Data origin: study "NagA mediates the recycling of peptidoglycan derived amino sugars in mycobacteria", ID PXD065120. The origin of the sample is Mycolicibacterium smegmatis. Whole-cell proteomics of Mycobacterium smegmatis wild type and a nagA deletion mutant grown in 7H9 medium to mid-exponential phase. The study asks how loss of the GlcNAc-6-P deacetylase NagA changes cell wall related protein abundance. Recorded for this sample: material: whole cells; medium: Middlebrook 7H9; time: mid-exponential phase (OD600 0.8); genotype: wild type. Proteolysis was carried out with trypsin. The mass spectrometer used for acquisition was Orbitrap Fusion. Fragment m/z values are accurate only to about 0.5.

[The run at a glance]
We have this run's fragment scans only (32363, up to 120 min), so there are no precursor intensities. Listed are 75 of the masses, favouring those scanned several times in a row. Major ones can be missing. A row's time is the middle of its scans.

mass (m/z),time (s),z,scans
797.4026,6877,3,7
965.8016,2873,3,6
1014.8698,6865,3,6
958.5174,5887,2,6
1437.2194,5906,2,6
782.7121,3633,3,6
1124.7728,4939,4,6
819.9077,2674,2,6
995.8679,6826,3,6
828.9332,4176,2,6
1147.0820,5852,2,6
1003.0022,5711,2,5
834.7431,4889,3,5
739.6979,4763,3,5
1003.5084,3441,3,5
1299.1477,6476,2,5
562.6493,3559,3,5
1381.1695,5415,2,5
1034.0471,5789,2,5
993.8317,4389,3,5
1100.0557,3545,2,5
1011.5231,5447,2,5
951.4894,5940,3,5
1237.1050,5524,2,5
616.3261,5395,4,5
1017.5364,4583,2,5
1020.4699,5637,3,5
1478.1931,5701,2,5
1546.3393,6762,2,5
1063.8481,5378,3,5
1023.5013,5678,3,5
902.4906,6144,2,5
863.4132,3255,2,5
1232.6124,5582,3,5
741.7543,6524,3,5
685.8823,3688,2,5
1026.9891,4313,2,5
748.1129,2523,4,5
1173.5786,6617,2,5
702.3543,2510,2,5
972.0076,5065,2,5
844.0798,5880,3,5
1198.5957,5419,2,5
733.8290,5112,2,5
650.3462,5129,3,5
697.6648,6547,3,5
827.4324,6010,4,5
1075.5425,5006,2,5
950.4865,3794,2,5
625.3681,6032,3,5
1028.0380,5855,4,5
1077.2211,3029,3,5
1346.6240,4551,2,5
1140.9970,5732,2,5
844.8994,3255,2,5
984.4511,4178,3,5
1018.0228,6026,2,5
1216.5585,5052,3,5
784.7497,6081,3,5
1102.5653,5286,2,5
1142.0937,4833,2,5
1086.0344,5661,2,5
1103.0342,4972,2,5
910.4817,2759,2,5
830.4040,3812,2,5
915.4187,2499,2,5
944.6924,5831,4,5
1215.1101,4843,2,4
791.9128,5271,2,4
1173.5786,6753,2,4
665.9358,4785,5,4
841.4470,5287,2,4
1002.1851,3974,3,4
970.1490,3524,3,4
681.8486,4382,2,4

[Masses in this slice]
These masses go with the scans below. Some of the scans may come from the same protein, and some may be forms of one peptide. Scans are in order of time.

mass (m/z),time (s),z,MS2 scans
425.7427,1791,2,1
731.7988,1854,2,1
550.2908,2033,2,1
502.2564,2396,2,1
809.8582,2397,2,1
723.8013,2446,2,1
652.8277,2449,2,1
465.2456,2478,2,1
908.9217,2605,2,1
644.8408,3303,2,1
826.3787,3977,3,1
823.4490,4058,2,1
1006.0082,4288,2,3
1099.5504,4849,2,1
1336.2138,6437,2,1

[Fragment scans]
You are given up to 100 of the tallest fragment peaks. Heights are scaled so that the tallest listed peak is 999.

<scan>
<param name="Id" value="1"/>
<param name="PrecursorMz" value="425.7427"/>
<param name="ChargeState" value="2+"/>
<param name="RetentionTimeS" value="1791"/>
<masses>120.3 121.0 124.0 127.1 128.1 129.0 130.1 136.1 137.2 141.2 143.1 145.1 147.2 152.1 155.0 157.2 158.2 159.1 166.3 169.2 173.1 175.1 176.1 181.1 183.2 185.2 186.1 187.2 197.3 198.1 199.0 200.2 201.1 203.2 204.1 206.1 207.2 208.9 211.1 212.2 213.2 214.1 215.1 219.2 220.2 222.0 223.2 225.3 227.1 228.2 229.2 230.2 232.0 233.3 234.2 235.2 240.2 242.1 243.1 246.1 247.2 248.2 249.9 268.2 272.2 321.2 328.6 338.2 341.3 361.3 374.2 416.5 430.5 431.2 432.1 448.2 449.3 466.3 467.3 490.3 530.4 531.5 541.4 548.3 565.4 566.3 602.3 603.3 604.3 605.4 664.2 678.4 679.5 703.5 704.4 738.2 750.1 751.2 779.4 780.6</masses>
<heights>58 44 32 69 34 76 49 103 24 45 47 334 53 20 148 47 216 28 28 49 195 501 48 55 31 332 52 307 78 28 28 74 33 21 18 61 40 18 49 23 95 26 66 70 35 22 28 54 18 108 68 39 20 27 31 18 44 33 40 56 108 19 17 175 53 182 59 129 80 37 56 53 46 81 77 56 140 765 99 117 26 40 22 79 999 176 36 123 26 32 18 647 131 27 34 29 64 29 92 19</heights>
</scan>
Sequence: ATLVQYR - 99%
From: Thioesterase-like superfamily protein (MSMEI_3177, I7FDQ0)
Identified fragments: 136.1 is imm Y, 145.1 is a2, 155.0 is b2-H2O, 157.2 is y1-H2O, 158.2 is y1-NH3, 173.1 is b2, 175.1 is y1, 268.2 is b3-H2O, 321.2 is y2-NH3, 338.2 is y2, 449.3 is y3-NH3, 466.3 is y3, 467.3 is y3 13C, 548.3 is y4-NH3, 565.4 is y4, 566.3 is y4 13C, 678.4 is y5, 679.5 is y5 13C, 779.4 is y6

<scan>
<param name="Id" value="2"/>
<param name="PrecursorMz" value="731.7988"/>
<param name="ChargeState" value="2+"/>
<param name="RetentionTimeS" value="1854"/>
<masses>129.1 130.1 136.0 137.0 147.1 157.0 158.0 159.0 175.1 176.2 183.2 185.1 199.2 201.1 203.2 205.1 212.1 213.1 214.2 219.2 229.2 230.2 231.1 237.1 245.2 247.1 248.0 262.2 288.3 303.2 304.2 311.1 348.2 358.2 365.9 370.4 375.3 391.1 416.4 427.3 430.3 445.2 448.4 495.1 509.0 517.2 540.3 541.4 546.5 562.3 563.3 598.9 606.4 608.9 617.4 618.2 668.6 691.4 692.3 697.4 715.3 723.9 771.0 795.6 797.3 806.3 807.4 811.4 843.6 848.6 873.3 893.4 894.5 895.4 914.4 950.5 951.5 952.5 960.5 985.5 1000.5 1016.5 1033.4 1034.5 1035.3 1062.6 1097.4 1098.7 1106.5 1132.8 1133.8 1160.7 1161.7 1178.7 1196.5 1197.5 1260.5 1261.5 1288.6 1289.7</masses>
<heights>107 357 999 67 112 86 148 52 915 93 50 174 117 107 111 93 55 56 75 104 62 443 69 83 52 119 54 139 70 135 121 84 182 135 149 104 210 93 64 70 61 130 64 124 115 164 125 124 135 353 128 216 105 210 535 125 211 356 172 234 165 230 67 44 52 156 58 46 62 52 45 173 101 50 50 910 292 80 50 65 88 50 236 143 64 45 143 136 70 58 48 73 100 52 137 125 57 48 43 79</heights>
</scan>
Sequence: TTYM[Oxidation]GSDEGGWSR - 99%
From: Thioesterase-like superfamily protein (MSMEI_3177, I7FDQ0)
Identified fragments: 136.0 is imm Y, 157.0 is y1-H2O, 175.1 is y1 or a2, 185.1 is b2-H2O, 203.2 is b2, 245.2 is y2-NH3, 262.2 is y2, 348.2 is b3-H2O, 430.3 is y3-H2O, 448.4 is y3, 495.1 is b4-H2O, 562.3 is y5, 563.3 is y5 13C, 691.4 is y6, 692.3 is y6 13C, 806.3 is y7, 807.4 is y7 13C, 873.3 is a8, 893.4 is y8, 894.5 is y8 13C, 950.5 is y9, 951.5 is y9 13C, 1097.4 is y10, 1260.5 is y11, 1261.5 is y11 13C, 1288.6 is b12

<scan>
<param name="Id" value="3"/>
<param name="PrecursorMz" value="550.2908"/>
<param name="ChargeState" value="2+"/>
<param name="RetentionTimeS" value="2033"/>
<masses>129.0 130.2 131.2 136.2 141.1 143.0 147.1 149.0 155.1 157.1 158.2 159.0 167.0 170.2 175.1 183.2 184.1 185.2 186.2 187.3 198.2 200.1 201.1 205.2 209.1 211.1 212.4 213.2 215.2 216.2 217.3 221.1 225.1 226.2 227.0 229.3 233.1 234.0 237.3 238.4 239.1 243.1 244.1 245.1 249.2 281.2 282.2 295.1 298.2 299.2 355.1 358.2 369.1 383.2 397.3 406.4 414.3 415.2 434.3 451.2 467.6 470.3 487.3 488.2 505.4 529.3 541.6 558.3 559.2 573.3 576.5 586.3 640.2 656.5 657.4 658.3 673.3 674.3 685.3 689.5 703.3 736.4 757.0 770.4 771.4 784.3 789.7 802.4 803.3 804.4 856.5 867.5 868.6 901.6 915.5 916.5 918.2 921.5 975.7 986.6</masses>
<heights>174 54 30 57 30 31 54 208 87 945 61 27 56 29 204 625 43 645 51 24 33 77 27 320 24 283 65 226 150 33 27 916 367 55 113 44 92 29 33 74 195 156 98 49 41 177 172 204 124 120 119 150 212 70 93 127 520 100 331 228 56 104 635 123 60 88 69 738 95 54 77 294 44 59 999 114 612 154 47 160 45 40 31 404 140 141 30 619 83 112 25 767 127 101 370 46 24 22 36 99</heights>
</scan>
Sequence: LALEDAPAGSR - 99%
From: NAD-dependent epimerase/dehydratase (MSMEG_3470, A0QXY6)
Identified fragments: 157.1 is a2 or y1-H2O, 167.0 is b2-H2O, 175.1 is y1, 185.2 is b2, 298.2 is b3, 470.3 is y5-NH3, 487.3 is y5, 488.2 is y5 13C, 558.3 is y6, 559.2 is y6 13C, 673.3 is y7, 674.3 is y7 13C, 784.3 is y8-H2O, 802.4 is y8, 803.3 is y8 13C, 915.5 is y9, 916.5 is y9 13C, 986.6 is y10

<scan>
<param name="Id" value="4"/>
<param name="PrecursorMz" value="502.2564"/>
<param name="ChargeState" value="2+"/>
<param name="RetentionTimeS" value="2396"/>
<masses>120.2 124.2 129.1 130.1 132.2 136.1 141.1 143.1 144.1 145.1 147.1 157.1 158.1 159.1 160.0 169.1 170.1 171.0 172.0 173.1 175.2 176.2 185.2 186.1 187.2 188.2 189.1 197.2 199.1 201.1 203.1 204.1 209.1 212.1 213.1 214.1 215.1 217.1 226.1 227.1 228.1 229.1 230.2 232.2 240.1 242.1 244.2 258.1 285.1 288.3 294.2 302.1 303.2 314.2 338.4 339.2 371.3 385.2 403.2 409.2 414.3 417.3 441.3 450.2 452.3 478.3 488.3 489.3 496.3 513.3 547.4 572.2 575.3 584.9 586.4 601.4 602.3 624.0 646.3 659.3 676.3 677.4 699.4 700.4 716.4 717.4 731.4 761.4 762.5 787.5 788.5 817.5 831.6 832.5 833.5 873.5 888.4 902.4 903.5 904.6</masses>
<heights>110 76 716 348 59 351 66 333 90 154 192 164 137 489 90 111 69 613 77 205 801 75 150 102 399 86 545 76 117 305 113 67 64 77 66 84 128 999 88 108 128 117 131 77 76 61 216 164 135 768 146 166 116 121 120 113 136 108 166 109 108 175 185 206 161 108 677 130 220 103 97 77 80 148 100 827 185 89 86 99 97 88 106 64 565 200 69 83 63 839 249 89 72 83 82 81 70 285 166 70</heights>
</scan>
Sequence: TDADLAELR - 99%
From: GntR family transcriptional regulator (MSMEI_2725, I7FKA9)
Identified fragments: 157.1 is y1-H2O, 175.2 is y1, 189.1 is a2, 199.1 is b2-H2O, 217.1 is b2, 288.3 is y2, 385.2 is b4-H2O, 403.2 is b4, 417.3 is y3, 488.3 is y4, 489.3 is y4 13C, 601.4 is y5, 602.3 is y5 13C, 699.4 is y6-NH3, 716.4 is y6, 717.4 is y6 13C, 787.5 is y7, 788.5 is y7 13C, 902.4 is y8, 903.5 is y8 13C

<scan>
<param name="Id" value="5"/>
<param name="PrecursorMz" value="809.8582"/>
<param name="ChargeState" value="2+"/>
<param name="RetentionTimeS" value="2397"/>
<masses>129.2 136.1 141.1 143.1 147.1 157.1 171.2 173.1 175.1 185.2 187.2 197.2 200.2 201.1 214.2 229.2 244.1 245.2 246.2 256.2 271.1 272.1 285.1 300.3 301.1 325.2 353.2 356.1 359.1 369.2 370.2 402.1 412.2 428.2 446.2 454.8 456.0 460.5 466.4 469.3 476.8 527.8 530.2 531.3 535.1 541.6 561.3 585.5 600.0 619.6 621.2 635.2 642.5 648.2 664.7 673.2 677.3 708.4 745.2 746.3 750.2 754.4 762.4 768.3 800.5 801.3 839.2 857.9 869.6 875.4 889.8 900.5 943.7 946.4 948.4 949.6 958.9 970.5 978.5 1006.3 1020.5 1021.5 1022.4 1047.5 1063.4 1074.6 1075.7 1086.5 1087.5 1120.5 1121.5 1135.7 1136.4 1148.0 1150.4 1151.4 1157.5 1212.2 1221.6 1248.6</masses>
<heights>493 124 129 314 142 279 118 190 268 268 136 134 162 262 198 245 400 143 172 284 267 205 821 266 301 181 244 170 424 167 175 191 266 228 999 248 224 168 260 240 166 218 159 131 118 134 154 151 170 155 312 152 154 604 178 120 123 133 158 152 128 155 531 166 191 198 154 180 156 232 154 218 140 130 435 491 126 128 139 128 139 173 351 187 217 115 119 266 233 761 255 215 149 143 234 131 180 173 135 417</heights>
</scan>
Sequence: AALDQGDWNSDSPSR - 99%
From: NAD(+) diphosphatase (MSMEG_1946, A0QTS4)
Identified fragments: 143.1 is b2, 157.1 is y1-H2O, 175.1 is y1, 244.1 is y2-H2O, 256.2 is b3, 353.2 is b4-H2O, 359.1 is y3, 428.2 is y4-H2O, 446.2 is y4, 561.3 is y5, 648.2 is y6, 762.4 is y7, 948.4 is y8, 1063.4 is y9, 1120.5 is y10, 1121.5 is y10 13C, 1248.6 is y11

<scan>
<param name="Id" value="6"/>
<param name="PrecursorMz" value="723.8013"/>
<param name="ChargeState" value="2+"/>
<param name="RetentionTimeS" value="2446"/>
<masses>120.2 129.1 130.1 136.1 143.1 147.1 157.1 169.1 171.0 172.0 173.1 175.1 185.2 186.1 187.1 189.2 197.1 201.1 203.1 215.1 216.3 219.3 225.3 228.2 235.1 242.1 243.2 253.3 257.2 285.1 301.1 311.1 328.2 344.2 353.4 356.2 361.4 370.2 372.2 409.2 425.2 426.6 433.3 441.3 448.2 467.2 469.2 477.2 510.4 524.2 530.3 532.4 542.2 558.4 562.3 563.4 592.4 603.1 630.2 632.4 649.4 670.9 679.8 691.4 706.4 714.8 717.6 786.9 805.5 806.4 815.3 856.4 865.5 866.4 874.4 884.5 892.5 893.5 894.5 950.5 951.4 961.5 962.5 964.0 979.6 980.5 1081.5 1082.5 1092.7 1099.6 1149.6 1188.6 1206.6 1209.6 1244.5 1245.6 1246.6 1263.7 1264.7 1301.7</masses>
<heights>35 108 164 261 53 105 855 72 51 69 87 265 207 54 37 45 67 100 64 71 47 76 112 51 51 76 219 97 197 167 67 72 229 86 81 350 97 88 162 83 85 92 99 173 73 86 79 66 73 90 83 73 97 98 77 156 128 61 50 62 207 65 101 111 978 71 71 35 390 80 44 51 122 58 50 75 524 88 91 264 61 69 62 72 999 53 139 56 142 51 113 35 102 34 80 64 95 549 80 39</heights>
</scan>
Relative to scan 2, the neutral mass is about 16.00 Da lighter. Recurring here: that scan's b2, y3, y5, y6 and y9. Moved by the same mass: scan 2's y10 to 1081.5, y11 to 1244.5.
Sequence: TTYMGSDEGGWSR - 90%
From: Thioesterase-like superfamily protein (MSMEI_3177, I7FDQ0)
Identified fragments: 136.1 is imm Y, 157.1 is y1-H2O, 175.1 is y1 or a2, 185.2 is b2-H2O, 203.1 is b2, 448.2 is y3, 469.2 is a4, 562.3 is y5, 691.4 is y6, 714.8 is precursor-H2O^2+, 950.5 is y9, 951.4 is y9 13C, 1081.5 is y10, 1082.5 is y10 13C, 1244.5 is y11, 1245.6 is y11 13C

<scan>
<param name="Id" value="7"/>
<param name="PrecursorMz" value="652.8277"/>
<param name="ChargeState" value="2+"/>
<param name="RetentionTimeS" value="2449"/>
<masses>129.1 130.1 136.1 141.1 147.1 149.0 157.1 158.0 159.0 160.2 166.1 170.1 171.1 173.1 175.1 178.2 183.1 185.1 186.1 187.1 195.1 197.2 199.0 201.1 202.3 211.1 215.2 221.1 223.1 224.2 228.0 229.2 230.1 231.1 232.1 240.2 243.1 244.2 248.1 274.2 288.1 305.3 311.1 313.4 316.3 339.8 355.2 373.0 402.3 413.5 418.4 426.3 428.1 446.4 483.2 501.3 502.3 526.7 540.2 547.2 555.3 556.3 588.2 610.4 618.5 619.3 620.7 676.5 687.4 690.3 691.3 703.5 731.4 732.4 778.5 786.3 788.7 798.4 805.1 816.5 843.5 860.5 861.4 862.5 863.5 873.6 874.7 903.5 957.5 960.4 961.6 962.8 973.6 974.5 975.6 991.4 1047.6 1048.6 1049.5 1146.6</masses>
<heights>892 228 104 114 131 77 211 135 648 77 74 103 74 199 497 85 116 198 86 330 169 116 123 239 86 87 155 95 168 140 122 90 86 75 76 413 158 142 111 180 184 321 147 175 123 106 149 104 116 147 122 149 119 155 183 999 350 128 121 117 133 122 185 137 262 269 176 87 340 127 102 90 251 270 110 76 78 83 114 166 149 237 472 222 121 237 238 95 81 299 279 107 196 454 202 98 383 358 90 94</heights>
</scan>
Sequence: ASVSSGEWPVGTK - 99%
From: GntR family transcriptional regulator (MSMEI_2725, I7FKA9)
Identified fragments: 129.1 is y1-H2O, 141.1 is b2-H2O, 147.1 is y1, 240.2 is b3-H2O, 248.1 is y2, 305.3 is y3, 501.3 is y5, 502.3 is y5 13C, 618.5 is b7, 687.4 is y6, 786.3 is b8-H2O, 816.5 is y7, 873.6 is y8, 960.4 is y9, 1047.6 is y10, 1146.6 is y11

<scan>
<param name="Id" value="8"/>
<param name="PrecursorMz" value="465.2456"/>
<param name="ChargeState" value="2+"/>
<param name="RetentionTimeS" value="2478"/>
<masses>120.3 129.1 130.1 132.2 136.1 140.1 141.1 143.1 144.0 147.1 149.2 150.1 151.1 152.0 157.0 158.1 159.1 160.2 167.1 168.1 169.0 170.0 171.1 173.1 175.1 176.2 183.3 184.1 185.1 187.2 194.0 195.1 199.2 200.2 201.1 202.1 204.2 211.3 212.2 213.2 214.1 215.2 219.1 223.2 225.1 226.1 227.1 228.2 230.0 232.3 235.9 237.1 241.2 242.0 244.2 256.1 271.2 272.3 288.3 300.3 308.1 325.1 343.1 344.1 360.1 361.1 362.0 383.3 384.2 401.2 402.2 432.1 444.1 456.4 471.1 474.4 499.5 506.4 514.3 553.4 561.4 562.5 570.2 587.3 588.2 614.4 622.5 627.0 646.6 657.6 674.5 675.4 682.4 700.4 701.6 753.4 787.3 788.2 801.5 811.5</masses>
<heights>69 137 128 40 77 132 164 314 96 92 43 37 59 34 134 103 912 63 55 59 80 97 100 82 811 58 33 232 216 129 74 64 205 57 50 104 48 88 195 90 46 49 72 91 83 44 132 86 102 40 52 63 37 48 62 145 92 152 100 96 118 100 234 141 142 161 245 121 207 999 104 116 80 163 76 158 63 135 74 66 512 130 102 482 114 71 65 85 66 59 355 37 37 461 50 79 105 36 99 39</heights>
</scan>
Sequence: QTLWPER - 99%
From: NAD(+) diphosphatase (MSMEG_1946, A0QTS4)
Identified fragments: 159.1 is imm W, 175.1 is y1, 202.1 is a2, 230.0 is b2, 343.1 is b3, 401.2 is y3, 402.2 is y3 13C, 456.4 is precursor-H2O^2+, 587.3 is y4, 588.2 is y4 13C, 682.4 is y5-H2O, 700.4 is y5, 701.6 is y5 13C, 801.5 is y6

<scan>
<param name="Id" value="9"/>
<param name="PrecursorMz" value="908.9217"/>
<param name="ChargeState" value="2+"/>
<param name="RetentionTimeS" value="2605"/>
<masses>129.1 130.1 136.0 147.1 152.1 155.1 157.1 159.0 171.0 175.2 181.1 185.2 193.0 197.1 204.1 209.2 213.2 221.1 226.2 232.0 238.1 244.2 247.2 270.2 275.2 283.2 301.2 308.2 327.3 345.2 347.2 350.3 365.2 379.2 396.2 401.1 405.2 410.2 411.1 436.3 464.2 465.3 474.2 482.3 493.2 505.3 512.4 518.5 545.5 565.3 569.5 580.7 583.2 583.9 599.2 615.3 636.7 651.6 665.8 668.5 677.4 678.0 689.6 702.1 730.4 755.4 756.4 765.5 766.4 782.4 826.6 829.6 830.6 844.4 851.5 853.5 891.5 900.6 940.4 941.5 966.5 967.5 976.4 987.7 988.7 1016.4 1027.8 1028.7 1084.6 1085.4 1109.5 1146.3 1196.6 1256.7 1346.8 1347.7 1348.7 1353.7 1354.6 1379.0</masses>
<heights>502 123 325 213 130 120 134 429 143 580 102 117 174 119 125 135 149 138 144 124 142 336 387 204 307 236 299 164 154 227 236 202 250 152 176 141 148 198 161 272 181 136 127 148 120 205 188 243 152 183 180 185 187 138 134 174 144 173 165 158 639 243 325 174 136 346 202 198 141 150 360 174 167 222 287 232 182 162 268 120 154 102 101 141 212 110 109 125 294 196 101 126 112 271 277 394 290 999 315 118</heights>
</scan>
Sequence: GVSGYPGDGSNAWSAVHR - 99%
From: NAD-dependent epimerase/dehydratase (MSMEG_3470, A0QXY6)
Identified fragments: 129.1 is a2, 136.0 is imm Y, 157.1 is b2, 159.0 is imm W, 175.2 is y1, 226.2 is b3-H2O, 244.2 is b3, 283.2 is b4-H2O, 301.2 is b4, 436.3 is a5, 464.2 is b5, 482.3 is y4, 569.5 is y5, 677.4 is y13^2+, 755.4 is y6, 756.4 is y6 13C, 826.6 is y7, 940.4 is y8, 941.5 is y8 13C, 1084.6 is y10, 1256.7 is y12, 1353.7 is y13, 1354.6 is y13 13C

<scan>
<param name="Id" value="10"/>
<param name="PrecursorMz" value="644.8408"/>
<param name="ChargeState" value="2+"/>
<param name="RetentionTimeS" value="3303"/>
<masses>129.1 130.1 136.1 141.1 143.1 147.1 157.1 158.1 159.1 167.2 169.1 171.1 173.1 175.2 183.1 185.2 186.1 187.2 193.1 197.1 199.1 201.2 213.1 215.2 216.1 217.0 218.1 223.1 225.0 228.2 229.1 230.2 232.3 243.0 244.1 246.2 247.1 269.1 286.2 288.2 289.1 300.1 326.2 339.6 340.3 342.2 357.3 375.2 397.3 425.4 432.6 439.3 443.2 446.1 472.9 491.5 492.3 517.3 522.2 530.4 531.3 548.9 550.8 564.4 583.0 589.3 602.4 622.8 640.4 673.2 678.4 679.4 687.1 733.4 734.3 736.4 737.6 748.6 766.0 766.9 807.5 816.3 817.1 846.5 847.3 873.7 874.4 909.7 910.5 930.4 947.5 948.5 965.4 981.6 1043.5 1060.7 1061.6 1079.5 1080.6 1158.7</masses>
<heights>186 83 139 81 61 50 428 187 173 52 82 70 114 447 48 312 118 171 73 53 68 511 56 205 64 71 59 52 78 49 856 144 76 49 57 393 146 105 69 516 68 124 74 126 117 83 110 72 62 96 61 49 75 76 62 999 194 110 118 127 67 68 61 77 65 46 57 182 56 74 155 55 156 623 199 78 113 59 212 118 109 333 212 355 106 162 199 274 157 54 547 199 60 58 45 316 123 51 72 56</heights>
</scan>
Sequence: VEITLSENDIR - 99%
From: L-serine dehydratase (sdaA, I7FM83)
Identified fragments: 175.2 is y1, 201.2 is a2, 229.1 is b2, 288.2 is y2, 342.2 is b3, 425.4 is b4-H2O, 443.2 is b4, 517.3 is y4, 733.4 is y6, 734.3 is y6 13C, 846.5 is y7, 847.3 is y7 13C, 947.5 is y8, 948.5 is y8 13C, 1043.5 is y9-NH3, 1060.7 is y9, 1061.6 is y9 13C

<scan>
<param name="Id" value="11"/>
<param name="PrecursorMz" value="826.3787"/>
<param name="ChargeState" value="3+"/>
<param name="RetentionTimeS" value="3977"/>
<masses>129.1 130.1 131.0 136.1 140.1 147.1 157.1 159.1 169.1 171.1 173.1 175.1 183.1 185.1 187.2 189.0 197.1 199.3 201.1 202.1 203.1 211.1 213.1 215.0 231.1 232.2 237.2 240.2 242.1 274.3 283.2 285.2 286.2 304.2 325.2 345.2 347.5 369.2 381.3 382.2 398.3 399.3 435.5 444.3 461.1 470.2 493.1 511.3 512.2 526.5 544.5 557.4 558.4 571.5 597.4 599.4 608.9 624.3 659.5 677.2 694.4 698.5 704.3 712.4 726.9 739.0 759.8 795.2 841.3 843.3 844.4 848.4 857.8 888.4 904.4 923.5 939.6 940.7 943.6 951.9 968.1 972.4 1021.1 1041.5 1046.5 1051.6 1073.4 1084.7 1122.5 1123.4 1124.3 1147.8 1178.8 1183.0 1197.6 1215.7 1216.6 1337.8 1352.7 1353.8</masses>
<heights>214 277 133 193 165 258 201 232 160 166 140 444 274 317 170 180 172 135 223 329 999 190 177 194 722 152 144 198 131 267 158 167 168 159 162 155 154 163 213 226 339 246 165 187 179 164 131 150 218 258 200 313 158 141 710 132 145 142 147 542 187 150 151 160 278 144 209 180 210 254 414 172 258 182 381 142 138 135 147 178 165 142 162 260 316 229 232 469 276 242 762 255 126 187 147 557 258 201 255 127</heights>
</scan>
Sequence: TETSDDDDFVHSDTAFHLAVVR - 99%
From: GntR family transcriptional regulator (MSMEI_2725, I7FKA9)
Identified fragments: 157.1 is y1-H2O, 175.1 is y1, 187.2 is y3^2+, 203.1 is a2, 213.1 is b2-H2O, 231.1 is b2, 274.3 is y2, 304.2 is a3, 444.3 is y4, 557.4 is y5, 677.2 is y12^2+, 694.4 is y6, 972.4 is y17^2+, 1124.3 is y20^2+, 1215.7 is y11, 1216.6 is y11 13C, 1352.7 is y12, 1353.8 is y12 13C

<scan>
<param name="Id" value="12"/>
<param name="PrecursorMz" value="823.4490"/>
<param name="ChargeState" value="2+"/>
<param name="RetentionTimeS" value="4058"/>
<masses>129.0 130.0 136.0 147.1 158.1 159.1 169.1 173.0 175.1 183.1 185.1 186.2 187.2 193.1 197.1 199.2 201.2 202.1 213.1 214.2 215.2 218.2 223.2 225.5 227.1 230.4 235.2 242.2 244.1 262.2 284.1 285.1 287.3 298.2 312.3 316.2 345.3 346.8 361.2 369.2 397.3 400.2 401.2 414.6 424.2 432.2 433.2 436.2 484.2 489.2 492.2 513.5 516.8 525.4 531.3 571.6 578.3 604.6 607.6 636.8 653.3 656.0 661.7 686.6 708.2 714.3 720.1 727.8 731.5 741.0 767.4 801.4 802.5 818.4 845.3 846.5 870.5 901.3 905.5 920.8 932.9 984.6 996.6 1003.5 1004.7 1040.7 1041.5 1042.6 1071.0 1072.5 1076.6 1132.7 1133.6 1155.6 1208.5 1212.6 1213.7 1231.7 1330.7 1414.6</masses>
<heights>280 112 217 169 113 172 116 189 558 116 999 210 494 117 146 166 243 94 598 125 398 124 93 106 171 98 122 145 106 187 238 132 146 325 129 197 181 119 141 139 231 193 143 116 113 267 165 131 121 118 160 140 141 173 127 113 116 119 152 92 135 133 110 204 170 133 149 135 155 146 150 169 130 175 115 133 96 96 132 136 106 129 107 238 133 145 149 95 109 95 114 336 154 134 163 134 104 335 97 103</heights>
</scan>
Sequence: TITVVEGQVNSPFVR - 99%
From: Thioesterase-like superfamily protein (MSMEI_3177, I7FDQ0)
Identified fragments: 158.1 is y1-NH3, 175.1 is y1, 187.2 is a2, 197.1 is b2-H2O, 215.2 is b2, 298.2 is b3-H2O, 316.2 is b3, 397.3 is b4-H2O, 801.4 is y7-NH3, 818.4 is y7, 1003.5 is y9, 1004.7 is y9 13C, 1041.5 is b10, 1042.6 is b10 13C, 1132.7 is y10, 1133.6 is y10 13C, 1231.7 is y11, 1330.7 is y12

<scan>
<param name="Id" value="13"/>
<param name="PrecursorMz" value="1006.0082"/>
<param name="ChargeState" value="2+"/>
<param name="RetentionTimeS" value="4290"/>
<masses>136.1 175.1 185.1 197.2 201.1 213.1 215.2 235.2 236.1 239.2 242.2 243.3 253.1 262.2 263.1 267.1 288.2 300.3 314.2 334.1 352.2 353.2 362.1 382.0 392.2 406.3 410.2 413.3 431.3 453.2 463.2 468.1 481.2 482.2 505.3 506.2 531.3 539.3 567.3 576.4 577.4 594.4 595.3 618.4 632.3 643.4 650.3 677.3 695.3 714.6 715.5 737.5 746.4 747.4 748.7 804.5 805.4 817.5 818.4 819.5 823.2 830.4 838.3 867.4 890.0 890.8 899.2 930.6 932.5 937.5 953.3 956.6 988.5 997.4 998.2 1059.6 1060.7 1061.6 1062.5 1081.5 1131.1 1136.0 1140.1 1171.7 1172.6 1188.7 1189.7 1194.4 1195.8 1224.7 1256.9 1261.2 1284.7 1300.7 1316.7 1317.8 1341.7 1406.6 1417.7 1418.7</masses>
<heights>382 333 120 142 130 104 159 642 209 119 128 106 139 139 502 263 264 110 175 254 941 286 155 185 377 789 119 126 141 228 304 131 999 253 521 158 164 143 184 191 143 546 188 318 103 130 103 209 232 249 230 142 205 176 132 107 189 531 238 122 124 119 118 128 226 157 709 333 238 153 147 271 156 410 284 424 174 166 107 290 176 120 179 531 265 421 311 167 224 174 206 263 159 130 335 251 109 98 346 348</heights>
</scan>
Sequence: VDHELTQEEIAQLVGSSR - 99%
From: CRP-like cAMP-activated global transcriptional regulator (MSMEG_0539, A0QPW2)
Identified fragments: 175.1 is y1, 197.2 is b2-H2O, 215.2 is b2, 262.2 is y2, 334.1 is b3-H2O, 352.2 is b3, 353.2 is b3 13C, 406.3 is y4, 453.2 is a4, 463.2 is b4-H2O, 481.2 is b4, 482.2 is b4 13C, 505.3 is y5, 506.2 is y5 13C, 576.4 is b5-H2O, 594.4 is b5, 595.3 is b5 13C, 618.4 is y6, 677.3 is b6-H2O, 695.3 is b6, 746.4 is y7, 805.4 is b7-H2O, 817.5 is y8, 818.4 is y8 13C, 899.2 is y16^2+, 930.6 is y9, 956.6 is y17^2+, 997.4 is precursor-H2O^2+, 1059.6 is y10, 1060.7 is y10 13C, 1081.5 is b9, 1188.7 is y11, 1189.7 is y11 13C, 1316.7 is y12, 1317.8 is y12 13C, 1417.7 is y13, 1418.7 is y13 13C

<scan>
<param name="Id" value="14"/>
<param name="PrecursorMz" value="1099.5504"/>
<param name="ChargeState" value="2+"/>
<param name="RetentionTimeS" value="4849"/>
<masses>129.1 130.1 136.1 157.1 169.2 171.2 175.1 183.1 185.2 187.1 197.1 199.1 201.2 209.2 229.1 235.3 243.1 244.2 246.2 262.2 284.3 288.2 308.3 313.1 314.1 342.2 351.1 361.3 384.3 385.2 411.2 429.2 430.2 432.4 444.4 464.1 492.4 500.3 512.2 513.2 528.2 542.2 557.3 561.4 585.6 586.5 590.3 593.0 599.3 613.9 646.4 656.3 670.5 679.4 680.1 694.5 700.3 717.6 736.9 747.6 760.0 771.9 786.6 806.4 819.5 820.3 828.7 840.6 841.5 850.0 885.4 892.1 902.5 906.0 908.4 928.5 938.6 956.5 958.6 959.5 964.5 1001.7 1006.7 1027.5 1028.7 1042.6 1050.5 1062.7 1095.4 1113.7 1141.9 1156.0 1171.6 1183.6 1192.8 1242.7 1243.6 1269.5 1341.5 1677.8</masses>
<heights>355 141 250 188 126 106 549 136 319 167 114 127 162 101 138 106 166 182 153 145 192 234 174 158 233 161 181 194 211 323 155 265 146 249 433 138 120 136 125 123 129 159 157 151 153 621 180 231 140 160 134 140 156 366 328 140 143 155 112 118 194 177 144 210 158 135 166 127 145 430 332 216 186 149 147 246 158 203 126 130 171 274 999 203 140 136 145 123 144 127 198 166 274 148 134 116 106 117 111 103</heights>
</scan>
Sequence: ADLEAPEDADLGTEVLDLRR - 99%
From: NAD(+) diphosphatase (MSMEG_1946, A0QTS4)
Identified fragments: 157.1 is y1-H2O, 175.1 is y1, 187.1 is b2, 411.2 is b4-H2O, 429.2 is b4, 444.4 is y3, 500.3 is b5, 586.5 is y10^2+, 679.4 is y12^2+, 850.0 is y15^2+, 885.4 is y16^2+, 1001.7 is y8, 1006.7 is y18^2+, 1027.5 is b10, 1171.6 is y10

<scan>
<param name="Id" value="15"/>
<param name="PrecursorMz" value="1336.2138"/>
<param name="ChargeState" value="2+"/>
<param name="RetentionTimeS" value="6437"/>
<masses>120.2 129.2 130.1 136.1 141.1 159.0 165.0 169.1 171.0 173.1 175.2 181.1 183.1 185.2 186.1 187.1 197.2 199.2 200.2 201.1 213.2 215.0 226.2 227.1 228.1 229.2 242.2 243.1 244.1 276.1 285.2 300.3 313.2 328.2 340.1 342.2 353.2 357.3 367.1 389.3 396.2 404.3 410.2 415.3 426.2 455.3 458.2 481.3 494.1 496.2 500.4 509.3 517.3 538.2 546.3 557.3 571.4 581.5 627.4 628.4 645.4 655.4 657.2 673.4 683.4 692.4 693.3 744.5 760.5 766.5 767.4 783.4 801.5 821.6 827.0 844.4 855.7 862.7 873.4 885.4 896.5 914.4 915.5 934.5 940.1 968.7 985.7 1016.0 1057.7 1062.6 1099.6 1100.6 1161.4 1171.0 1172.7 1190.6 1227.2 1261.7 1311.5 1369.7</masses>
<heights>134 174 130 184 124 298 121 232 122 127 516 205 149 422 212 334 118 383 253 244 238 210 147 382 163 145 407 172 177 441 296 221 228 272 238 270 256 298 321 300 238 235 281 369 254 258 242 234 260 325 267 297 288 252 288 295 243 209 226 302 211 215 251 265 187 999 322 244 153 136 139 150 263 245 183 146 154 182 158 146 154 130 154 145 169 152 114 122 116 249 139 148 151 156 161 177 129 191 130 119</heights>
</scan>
Sequence: AGIFQGVQPSAVAALAQQLEPVSFSR - 99%
From: CRP-like cAMP-activated global transcriptional regulator (MSMEG_0539, A0QPW2)
Identified fragments: 120.2 is imm F, 129.2 is b2, 175.2 is y1, 242.2 is b3, 389.3 is b4, 496.2 is y4, 500.4 is b5-NH3, 517.3 is b5, 546.3 is a6, 557.3 is b6-NH3, 645.4 is a7, 655.4 is b7-H2O, 673.4 is b7, 692.4 is y6, 693.3 is y6 13C, 783.4 is b8-H2O, 801.5 is b8, 821.6 is y7, 934.5 is y8, 985.7 is b10, 1062.6 is y9, 1172.7 is y10-H2O, 1190.6 is y10, 1261.7 is y11

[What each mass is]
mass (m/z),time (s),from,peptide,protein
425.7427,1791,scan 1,ATLVQYR,Thioesterase-like superfamily protein (I7FDQ0)
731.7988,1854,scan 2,TTYM[Oxidation]GSDEGGWSR,Thioesterase-like superfamily protein (I7FDQ0)
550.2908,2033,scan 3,LALEDAPAGSR,NAD-dependent epimerase/dehydratase (A0QXY6)
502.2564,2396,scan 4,TDADLAELR,GntR family transcriptional regulator (I7FKA9)
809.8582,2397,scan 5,AALDQGDWNSDSPSR,NAD(+) diphosphatase (A0QTS4)
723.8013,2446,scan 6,TTYMGSDEGGWSR,Thioesterase-like superfamily protein (I7FDQ0)
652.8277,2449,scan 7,ASVSSGEWPVGTK,GntR family transcriptional regulator (I7FKA9)
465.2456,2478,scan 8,QTLWPER,NAD(+) diphosphatase (A0QTS4)
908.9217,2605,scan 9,GVSGYPGDGSNAWSAVHR,NAD-dependent epimerase/dehydratase (A0QXY6)
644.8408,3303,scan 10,VEITLSENDIR,sdaA
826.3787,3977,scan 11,TETSDDDDFVHSDTAFHLAVVR,GntR family transcriptional regulator (I7FKA9)
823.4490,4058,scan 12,TITVVEGQVNSPFVR,Thioesterase-like superfamily protein (I7FDQ0)
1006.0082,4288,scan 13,VDHELTQEEIAQLVGSSR,CRP-like cAMP-activated global transcriptional regulator (A0QPW2)
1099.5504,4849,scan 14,ADLEAPEDADLGTEVLDLRR,NAD(+) diphosphatase (A0QTS4)
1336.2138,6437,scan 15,AGIFQGVQPSAVAALAQQLEPVSFSR,CRP-like cAMP-activated global transcriptional regulator (A0QPW2)

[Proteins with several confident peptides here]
- Scans 1, 2, 6 and 12: 3 peptides of Thioesterase-like superfamily protein (MSMEI_3177, I7FDQ0). These scans cover residues 118-124, 153-165 and 182-196 of its 291 residues.
- Scans 3 and 9: 2 peptides of NAD-dependent epimerase/dehydratase (MSMEG_3470, A0QXY6). These scans cover residues 175-192 and 201-211 of its 303 residues.
- Scans 4, 7 and 11: 3 peptides of GntR family transcriptional regulator (MSMEI_2725, I7FKA9). These scans cover residues 21-33, 115-123 and 129-150 of its 220 residues.
- Scans 5, 8 and 14: 3 peptides of NAD(+) diphosphatase (MSMEG_1946, A0QTS4). These scans cover residues 91-110, 188-194 and 276-290 of its 311 residues.
- Scans 13 and 15: 2 peptides of CRP-like cAMP-activated global transcriptional regulator (MSMEG_0539, A0QPW2). These scans cover residues 8-33 and 171-188 of its 224 residues.